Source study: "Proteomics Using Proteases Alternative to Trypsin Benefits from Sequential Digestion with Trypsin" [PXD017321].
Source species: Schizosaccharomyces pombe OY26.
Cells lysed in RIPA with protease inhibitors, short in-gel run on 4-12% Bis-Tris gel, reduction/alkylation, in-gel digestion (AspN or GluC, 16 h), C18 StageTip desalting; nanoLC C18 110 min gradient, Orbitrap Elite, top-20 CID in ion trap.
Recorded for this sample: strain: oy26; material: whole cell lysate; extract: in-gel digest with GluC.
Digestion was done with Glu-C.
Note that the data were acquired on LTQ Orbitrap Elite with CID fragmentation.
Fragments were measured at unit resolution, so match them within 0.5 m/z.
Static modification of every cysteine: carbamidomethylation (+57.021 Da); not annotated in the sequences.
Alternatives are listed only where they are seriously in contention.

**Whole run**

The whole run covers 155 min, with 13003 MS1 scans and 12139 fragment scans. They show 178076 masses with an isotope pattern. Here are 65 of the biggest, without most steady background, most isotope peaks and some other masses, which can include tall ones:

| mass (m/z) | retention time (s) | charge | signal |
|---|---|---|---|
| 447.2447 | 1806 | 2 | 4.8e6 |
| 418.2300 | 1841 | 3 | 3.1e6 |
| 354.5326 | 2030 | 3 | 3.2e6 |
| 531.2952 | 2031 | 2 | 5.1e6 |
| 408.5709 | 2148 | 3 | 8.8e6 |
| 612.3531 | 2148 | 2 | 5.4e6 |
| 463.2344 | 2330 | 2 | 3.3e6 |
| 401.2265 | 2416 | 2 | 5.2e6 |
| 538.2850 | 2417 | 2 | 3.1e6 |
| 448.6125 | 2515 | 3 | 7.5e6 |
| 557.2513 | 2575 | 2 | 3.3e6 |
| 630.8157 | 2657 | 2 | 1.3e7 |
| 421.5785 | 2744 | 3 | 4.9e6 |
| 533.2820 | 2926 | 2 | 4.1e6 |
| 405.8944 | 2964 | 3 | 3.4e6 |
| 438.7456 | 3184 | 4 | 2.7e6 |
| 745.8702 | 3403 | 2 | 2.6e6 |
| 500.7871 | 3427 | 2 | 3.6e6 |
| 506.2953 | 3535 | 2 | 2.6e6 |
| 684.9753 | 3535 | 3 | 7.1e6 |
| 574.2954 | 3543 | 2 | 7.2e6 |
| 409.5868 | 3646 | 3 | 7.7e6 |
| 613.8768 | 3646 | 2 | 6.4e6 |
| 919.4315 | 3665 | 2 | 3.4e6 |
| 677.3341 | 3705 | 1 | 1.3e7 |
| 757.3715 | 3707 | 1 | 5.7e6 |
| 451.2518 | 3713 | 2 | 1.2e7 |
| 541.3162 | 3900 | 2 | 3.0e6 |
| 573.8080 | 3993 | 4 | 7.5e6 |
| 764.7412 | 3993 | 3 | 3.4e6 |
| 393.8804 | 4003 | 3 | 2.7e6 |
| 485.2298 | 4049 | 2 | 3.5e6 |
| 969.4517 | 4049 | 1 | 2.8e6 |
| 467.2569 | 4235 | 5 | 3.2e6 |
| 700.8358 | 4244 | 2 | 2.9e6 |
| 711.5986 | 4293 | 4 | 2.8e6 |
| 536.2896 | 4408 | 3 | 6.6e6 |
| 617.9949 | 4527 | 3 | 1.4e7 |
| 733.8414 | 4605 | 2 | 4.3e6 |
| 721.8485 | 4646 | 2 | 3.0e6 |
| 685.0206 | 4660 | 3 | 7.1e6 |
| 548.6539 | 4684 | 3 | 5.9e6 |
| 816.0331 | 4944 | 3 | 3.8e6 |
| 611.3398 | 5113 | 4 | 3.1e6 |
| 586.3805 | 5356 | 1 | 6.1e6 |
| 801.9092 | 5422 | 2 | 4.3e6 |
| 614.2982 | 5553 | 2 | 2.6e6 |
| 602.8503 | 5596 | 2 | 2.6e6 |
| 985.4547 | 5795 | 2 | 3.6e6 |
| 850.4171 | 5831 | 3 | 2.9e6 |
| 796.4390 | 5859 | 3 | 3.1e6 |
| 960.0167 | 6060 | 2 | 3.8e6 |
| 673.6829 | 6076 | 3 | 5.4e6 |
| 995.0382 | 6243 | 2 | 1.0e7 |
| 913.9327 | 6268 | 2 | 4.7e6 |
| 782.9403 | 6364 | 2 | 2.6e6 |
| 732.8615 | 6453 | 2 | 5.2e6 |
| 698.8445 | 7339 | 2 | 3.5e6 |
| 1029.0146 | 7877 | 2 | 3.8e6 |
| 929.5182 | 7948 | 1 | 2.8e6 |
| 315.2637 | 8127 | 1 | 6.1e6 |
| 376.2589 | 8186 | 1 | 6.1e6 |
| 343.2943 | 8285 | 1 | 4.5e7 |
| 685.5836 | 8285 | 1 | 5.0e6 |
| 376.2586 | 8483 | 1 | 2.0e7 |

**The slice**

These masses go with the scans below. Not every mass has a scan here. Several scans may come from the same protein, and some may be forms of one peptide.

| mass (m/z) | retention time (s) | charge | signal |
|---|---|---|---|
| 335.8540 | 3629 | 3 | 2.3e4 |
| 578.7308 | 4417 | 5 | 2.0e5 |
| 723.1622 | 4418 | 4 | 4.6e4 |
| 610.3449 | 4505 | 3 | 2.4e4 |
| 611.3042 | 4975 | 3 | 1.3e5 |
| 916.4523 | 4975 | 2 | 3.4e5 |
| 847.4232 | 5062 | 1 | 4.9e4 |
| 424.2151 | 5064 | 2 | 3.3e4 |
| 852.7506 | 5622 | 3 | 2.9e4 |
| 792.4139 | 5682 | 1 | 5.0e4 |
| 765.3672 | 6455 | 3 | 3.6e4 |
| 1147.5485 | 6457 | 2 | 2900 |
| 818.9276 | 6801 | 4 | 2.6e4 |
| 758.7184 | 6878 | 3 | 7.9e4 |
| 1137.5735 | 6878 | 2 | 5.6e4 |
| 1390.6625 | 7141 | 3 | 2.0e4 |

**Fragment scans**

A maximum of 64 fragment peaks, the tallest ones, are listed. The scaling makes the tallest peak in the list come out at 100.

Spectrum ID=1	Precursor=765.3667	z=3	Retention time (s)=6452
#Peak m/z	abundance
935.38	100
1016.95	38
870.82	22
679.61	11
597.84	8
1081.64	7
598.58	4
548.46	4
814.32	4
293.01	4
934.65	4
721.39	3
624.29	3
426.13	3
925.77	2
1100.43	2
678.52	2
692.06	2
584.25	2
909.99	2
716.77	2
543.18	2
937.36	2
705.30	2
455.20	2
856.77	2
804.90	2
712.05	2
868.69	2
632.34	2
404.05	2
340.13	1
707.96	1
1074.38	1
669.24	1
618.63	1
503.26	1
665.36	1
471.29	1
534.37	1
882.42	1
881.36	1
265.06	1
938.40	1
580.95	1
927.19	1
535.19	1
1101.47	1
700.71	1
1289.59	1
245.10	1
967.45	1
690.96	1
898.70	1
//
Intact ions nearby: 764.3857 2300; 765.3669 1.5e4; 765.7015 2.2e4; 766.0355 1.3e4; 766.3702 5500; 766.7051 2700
Candidate: ARLNHIGFWVYGDPLEYED
Confidence: 99%
Source protein: Staphylococcal nuclease domain-containing protein 1 (snd1, Q9Y7U7)
Fragment matches: [(426.13, "y3"), (548.46, "b9++"), (597.84, "b10++"), (679.61, "b11++"), (814.32, "b14++"), (870.82, "b15++"), (935.38, "b16++"), (1016.95, "b17++"), (1100.43, "y9"), (1101.47, "y9 iso1")]

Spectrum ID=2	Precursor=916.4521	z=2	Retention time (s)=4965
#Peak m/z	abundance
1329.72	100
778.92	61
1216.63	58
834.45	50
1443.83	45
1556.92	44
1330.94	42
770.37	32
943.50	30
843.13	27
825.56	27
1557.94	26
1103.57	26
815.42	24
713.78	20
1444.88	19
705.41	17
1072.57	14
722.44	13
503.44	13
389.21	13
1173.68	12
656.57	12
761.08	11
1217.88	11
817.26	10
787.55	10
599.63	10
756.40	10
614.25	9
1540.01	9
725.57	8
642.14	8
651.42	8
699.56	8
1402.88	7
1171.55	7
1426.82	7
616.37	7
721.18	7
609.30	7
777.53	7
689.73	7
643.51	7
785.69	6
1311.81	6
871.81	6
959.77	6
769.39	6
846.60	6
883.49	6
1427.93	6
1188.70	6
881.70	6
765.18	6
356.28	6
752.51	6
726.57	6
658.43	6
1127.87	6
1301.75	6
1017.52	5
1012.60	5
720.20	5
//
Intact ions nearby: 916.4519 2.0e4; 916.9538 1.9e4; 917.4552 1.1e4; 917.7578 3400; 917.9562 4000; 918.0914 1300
Candidate: GTVGDQTRQCLLNLQE
Confidence: 99%
Source protein: Protein mmf1, mitochondrial (mmf1, O43003)
Fragment matches: [(389.21, "y3"), (503.44, "y4"), (616.37, "y5"), (722.44, "b13++"), (778.92, "b14++ or y13-H2O++"), (815.42, "b8"), (843.13, "b15++"), (943.50, "b9"), (1017.52, "y8"), (1103.57, "b10"), (1173.68, "y9"), (1188.70, "a11"), (1216.63, "b11"), (1301.75, "a12"), (1311.81, "b12-H2O"), (1329.72, "b12"), (1402.88, "y11"), (1426.82, "b13-NH3"), (1427.93, "b13-NH3 iso1"), (1443.83, "b13"), (1444.88, "b13 iso1"), (1556.92, "b14"), (1557.94, "b14 iso1")]

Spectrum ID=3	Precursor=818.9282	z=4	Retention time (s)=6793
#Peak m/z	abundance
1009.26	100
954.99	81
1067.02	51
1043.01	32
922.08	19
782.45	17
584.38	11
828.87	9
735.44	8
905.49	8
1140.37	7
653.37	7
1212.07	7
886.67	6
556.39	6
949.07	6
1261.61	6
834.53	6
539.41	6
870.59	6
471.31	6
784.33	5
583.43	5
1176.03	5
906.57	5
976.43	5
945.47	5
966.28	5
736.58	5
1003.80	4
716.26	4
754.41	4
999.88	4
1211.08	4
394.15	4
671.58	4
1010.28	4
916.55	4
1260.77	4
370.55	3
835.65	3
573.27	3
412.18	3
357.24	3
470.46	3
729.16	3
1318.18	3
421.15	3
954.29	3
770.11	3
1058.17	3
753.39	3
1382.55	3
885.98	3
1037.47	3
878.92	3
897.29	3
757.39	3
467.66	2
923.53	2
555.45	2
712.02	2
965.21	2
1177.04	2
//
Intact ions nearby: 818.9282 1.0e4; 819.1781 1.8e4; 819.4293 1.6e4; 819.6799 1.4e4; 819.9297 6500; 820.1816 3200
Candidate: AGSSLNKIVKVNIFLADMDDFAAVNKVYTE
Confidence: 99%
Source protein: Protein mmf1, mitochondrial (mmf1, O43003)
Fragment matches: [(394.15, "y3-H2O"), (412.18, "y3"), (735.44, "y6-H2O"), (828.87, "b16++ or y22-H2O+++"), (870.59, "b9"), (885.98, "b17++"), (905.49, "y8-H2O"), (906.57, "y8-H2O iso1"), (923.53, "y8"), (954.99, "b27+++"), (1009.26, "b19++"), (1043.01, "b29+++ or y28-H2O+++"), (1067.02, "b20++"), (1260.77, "b24++")]

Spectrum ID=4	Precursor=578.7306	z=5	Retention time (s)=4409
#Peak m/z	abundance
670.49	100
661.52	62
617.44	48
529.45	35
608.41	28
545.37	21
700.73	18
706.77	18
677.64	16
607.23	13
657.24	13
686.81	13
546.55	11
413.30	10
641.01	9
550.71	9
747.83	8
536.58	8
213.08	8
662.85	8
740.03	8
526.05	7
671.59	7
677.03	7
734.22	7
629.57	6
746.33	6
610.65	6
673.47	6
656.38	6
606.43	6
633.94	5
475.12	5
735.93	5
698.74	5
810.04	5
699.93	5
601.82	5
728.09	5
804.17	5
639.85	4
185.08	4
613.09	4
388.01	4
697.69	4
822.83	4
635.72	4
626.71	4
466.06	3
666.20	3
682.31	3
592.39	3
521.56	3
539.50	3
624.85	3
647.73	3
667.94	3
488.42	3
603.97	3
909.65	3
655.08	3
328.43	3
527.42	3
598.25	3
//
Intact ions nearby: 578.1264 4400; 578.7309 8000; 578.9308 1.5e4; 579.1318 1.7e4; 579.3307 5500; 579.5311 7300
Candidate: VLPDPKPARSCVAVKTVPLSTQGVKIE
Confidence: 99%
Source protein: Protein mmf1, mitochondrial (mmf1, O43003)
Fragment matches: [(488.42, "y4"), (545.37, "y5"), (607.23, "b17+++"), (673.47, "y6"), (700.73, "y13++"), (747.83, "y21+++"), (810.04, "b15++")]

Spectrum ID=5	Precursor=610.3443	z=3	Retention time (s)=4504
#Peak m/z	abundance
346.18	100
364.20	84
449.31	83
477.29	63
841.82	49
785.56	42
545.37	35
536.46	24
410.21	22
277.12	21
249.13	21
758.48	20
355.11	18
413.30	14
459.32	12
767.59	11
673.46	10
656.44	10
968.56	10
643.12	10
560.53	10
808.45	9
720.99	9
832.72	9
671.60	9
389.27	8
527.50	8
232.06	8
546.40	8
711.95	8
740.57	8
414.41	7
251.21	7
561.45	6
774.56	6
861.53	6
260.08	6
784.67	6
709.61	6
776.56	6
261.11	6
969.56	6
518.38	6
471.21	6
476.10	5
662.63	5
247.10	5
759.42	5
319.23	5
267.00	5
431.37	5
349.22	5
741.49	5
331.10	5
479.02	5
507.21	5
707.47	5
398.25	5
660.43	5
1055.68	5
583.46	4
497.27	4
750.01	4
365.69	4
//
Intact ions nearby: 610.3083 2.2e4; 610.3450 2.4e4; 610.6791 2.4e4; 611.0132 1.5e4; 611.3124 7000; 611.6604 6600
Candidate: CVAVKTVPLSTQGVKIE
Confidence: 99%
Source protein: Protein mmf1, mitochondrial (mmf1, O43003)
Fragment matches: [(232.06, "a2"), (260.08, "b2"), (331.10, "b3"), (389.27, "y3"), (431.37, "y8++"), (527.50, "y10-H2O++ or y5-H2O"), (536.46, "y10++"), (545.37, "y5"), (546.40, "y5 iso1"), (643.12, "b12++"), (656.44, "y6-NH3"), (671.60, "b13++"), (673.46, "y6"), (711.95, "b14-H2O++"), (720.99, "b14++"), (750.01, "y14++"), (758.48, "b7"), (759.42, "b7 iso1"), (774.56, "y7"), (785.56, "y15++"), (832.72, "b16-H2O++"), (841.82, "b16++"), (861.53, "y8"), (968.56, "b9"), (969.56, "b9 iso1"), (1055.68, "b10")]

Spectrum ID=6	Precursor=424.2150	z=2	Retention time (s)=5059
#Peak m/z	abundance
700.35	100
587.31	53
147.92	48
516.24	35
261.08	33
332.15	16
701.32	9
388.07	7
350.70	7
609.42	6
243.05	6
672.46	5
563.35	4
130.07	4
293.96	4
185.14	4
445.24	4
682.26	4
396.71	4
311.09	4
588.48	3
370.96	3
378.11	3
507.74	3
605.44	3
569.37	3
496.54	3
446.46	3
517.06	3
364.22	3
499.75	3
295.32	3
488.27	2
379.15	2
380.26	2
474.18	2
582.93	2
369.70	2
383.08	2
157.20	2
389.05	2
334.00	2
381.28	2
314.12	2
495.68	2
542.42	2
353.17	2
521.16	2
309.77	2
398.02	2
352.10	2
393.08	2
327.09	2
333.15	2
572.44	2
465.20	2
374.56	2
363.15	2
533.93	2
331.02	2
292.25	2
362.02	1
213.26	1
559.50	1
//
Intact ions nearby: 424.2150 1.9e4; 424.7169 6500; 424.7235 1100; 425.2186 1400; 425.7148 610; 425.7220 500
Candidate: IECIALE
Confidence: 99%
Source protein: Protein mmf1, mitochondrial (mmf1, O43003)
Fragment matches: [(130.07, "y1-H2O"), (147.92, "y1"), (261.08, "y2"), (332.15, "y3"), (445.24, "y4"), (488.27, "a4"), (516.24, "b4"), (517.06, "b4 iso1"), (587.31, "b5"), (588.48, "b5 iso1"), (682.26, "b6-H2O"), (700.35, "b6"), (701.32, "b6 iso1")]

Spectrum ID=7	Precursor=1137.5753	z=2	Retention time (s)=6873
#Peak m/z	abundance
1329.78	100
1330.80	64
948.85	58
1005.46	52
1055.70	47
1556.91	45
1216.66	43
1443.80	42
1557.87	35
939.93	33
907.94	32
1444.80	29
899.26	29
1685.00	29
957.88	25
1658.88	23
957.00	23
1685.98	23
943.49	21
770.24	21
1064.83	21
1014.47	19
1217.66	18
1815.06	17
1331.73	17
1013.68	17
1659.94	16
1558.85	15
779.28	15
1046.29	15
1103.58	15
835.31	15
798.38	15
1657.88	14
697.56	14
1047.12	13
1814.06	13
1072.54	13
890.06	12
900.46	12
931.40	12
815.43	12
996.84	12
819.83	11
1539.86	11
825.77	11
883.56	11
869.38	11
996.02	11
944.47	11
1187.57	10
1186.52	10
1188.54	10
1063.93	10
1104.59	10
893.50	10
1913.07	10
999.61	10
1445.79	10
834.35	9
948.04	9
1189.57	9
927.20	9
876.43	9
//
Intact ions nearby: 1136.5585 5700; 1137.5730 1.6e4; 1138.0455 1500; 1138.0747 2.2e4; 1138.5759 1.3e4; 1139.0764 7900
Compared with scan 2, this peptide measures about 442.25 Da heavier. Shared peaks include that scan's b8, b9, b10, b11, b12, b13 and b14.
Candidate: GTVGDQTRQCLLNLQEVLTE
Confidence: 99%
Source protein: Protein mmf1, mitochondrial (mmf1, O43003)
Fragment matches: [(798.38, "b8-NH3"), (815.43, "b8"), (943.49, "b9"), (944.47, "b9 iso1"), (1103.58, "b10"), (1104.59, "b10 iso1"), (1216.66, "b11"), (1217.66, "b11 iso1"), (1329.78, "b12"), (1330.80, "b12 iso1"), (1331.73, "y11"), (1443.80, "b13"), (1444.80, "b13 iso1"), (1539.86, "b14-NH3"), (1556.91, "b14"), (1557.87, "b14 iso1"), (1685.00, "b15"), (1685.98, "b15 iso1"), (1814.06, "b16"), (1815.06, "b16 iso1"), (1913.07, "b17")]

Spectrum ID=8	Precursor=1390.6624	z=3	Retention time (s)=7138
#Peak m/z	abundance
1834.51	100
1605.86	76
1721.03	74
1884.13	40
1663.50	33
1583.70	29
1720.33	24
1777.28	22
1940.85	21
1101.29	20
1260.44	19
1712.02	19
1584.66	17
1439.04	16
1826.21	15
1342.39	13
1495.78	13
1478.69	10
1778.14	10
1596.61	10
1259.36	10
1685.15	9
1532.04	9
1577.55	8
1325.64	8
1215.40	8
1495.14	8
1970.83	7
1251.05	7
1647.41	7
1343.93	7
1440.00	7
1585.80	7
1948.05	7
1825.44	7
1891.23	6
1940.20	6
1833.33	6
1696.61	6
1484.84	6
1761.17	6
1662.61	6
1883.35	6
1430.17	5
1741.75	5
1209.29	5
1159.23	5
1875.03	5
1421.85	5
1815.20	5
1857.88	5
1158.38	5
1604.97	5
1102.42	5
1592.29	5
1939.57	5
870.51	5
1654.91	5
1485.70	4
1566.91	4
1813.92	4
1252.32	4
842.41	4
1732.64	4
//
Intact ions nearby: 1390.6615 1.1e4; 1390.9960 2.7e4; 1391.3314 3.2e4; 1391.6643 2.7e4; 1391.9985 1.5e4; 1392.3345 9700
Candidate: no confident match

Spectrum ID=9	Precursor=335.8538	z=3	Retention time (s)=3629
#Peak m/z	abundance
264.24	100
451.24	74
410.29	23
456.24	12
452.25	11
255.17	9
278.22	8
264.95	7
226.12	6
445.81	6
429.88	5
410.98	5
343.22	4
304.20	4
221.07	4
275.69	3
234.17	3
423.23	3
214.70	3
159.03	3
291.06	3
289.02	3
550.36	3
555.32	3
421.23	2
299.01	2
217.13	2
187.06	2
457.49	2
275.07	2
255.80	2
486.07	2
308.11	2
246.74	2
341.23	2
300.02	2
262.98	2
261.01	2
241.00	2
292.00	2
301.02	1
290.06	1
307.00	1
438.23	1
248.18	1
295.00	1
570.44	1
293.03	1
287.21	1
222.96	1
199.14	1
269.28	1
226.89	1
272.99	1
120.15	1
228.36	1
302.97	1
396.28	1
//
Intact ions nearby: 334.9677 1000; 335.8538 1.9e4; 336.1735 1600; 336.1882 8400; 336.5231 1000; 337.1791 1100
Candidate: DARLVFRE
Confidence: 99%
Source protein: Staphylococcal nuclease domain-containing protein 1 (snd1, Q9Y7U7)
Fragment matches: [(187.06, "b2"), (275.69, "y4++"), (278.22, "b5++"), (304.20, "y2"), (343.22, "b3"), (410.29, "y6++"), (429.88, "b7++"), (445.81, "y7++"), (451.24, "y3"), (452.25, "y3 iso1"), (456.24, "b4"), (550.36, "y4"), (555.32, "b5")]

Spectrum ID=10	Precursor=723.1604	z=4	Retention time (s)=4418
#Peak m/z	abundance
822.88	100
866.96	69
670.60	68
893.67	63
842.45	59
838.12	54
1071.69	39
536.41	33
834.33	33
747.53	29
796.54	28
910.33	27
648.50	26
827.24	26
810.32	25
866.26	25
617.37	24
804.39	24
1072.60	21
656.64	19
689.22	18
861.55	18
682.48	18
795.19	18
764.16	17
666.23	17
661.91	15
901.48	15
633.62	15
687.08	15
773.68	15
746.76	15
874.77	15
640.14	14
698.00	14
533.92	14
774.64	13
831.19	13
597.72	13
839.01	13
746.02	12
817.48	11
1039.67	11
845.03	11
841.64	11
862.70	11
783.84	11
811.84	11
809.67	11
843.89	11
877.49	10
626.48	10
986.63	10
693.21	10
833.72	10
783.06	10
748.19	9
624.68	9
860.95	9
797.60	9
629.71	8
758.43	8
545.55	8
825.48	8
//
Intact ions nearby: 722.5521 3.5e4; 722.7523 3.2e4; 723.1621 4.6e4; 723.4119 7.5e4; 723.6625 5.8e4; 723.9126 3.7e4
Compared with scan 5, this peptide measures about 1060.60 Da heavier. Recurring here: that scan's y5, y8 and y10++.
Candidate: VLPDPKPARSCVAVKTVPLSTQGVKIE
Confidence: 90%
Source protein: Protein mmf1, mitochondrial (mmf1, O43003)
Fragment matches: [(536.41, "y10++"), (545.55, "y5"), (746.02, "b14++"), (747.53, "b7"), (810.32, "b15++"), (822.88, "y23+++"), (861.55, "y8"), (862.70, "y8 iso1"), (910.33, "b17++"), (1071.69, "y10"), (1072.60, "y10 iso1")]

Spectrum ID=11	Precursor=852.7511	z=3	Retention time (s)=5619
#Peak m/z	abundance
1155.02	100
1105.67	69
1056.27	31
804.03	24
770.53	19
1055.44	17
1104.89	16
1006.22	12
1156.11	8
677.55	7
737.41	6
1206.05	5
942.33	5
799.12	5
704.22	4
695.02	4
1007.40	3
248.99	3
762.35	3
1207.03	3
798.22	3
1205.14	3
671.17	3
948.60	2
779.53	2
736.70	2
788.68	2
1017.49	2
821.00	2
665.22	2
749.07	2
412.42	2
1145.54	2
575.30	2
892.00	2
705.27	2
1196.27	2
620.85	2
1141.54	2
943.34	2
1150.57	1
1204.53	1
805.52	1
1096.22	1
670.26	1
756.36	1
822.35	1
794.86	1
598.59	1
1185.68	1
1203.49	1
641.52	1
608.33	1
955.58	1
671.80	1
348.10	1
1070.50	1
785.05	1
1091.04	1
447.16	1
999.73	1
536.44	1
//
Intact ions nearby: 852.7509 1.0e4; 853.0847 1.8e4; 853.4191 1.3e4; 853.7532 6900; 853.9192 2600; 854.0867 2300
Candidate: AQDHAQQYKLGIWGPSDDVVVTE
Confidence: 99%
Source protein: Staphylococcal nuclease domain-containing protein 1 (snd1, Q9Y7U7)
Fragment matches: [(248.99, "y2"), (671.17, "b18+++"), (677.55, "b12++"), (704.22, "b19+++"), (762.35, "b7-NH3"), (770.53, "b13++"), (779.53, "b7"), (804.03, "b22+++"), (942.33, "b8"), (943.34, "b8 iso1"), (948.60, "b17++"), (1006.22, "b18++"), (1055.44, "b19++"), (1104.89, "b20++"), (1155.02, "b21++"), (1205.14, "b22++")]

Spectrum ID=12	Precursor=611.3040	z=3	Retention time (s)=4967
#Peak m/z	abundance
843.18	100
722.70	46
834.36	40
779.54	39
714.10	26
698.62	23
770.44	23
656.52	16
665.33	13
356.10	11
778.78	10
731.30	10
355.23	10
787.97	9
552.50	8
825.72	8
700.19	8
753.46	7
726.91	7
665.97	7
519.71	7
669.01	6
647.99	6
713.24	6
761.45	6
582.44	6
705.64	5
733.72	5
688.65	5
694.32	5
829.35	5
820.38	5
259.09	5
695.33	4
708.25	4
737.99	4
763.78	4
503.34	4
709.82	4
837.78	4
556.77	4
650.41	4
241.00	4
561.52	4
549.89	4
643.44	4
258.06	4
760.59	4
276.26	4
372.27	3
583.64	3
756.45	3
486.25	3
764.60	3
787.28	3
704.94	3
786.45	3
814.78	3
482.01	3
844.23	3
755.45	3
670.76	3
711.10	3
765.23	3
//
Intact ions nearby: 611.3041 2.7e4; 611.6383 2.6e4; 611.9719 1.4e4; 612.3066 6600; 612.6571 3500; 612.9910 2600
The same neutral mass as scan 2, at another charge and at about the same time. Shared peaks include that scan's b13++, b15++ and y4.
Candidate: GTVGDQTRQCLLNLQE
Confidence: 90%
Source protein: Protein mmf1, mitochondrial (mmf1, O43003)
Fragment matches: [(276.26, "y2"), (503.34, "y4"), (552.50, "b10++"), (656.52, "b12-H2O++"), (665.33, "b12++"), (722.70, "b13++"), (778.78, "b14++ or y13-H2O++"), (787.97, "y13++"), (834.36, "b15-H2O++ or b15-NH3++"), (843.18, "b15++")]

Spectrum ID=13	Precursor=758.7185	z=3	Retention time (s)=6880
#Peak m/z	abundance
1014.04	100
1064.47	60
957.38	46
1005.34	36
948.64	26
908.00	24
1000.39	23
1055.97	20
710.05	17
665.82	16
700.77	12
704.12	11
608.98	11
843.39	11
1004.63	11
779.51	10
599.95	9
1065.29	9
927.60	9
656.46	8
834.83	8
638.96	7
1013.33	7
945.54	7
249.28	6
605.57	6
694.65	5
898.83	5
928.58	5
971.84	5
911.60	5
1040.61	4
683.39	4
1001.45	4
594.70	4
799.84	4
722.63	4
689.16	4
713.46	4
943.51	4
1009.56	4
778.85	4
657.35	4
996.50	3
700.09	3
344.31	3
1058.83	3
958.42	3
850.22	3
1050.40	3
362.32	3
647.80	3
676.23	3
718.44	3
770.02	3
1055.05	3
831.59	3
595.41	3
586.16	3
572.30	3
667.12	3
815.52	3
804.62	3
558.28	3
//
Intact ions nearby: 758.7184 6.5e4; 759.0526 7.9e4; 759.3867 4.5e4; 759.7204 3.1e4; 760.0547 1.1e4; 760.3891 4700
Against scan 12, the neutral mass is about 442.24 Da heavier. Recurring here: scan 12's b12++ and b15++. Moved by the same mass: scan 12's y2 to 718.44 (y6 here), y4 to 945.54 (y8 here).
Candidate: GTVGDQTRQCLLNLQEVLTE
Confidence: 99%
Source protein: Protein mmf1, mitochondrial (mmf1, O43003)
Fragment matches: [(362.32, "y3"), (558.28, "b6"), (572.30, "y5-H2O"), (599.95, "b11-H2O++"), (608.98, "b11++"), (656.46, "b12-H2O++"), (665.82, "b12++"), (718.44, "y6"), (778.85, "b14++"), (815.52, "b8"), (831.59, "y7"), (843.39, "b15++"), (927.60, "y8-H2O"), (928.58, "y8-H2O iso1"), (943.51, "b9"), (945.54, "y8"), (957.38, "b17++"), (1000.39, "y17-H2O++ or y17-NH3++"), (1004.63, "b18-H2O++"), (1040.61, "y9-H2O"), (1064.47, "b19++")]

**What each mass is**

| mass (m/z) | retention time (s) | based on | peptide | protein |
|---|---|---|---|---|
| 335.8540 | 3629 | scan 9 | DARLVFRE | snd1 |
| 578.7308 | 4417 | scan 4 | VLPDPKPARSCVAVKTVPLSTQGVKIE | mmf1 |
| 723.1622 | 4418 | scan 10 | VLPDPKPARSCVAVKTVPLSTQGVKIE | mmf1 |
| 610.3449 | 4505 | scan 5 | CVAVKTVPLSTQGVKIE | mmf1 |
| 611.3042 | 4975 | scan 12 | GTVGDQTRQCLLNLQE | mmf1 |
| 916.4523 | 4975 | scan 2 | GTVGDQTRQCLLNLQE | mmf1 |
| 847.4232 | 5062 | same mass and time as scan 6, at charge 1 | IECIALE | mmf1 |
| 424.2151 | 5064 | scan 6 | IECIALE | mmf1 |
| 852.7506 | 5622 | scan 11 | AQDHAQQYKLGIWGPSDDVVVTE | snd1 |
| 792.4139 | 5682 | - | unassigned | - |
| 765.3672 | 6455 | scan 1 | ARLNHIGFWVYGDPLEYED | snd1 |
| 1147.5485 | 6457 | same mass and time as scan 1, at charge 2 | ARLNHIGFWVYGDPLEYED | snd1 |
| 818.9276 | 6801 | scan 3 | AGSSLNKIVKVNIFLADMDDFAAVNKVYTE | mmf1 |
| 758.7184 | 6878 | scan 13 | GTVGDQTRQCLLNLQEVLTE | mmf1 |
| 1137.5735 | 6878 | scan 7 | GTVGDQTRQCLLNLQEVLTE | mmf1 |
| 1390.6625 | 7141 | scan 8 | unassigned | - |

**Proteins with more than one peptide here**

- Scans 1, 9 and 11: 3 peptides of Staphylococcal nuclease domain-containing protein 1 (snd1, Q9Y7U7). These scans cover residues 128-150, 779-786 and 860-878 of its 878 residues.
- Scans 2, 3, 4, 5, 6, 7, 10, 12 and 13: 6 peptides of Protein mmf1, mitochondrial (mmf1, O43003). These scans cover residues 79-162 of its 162 residues.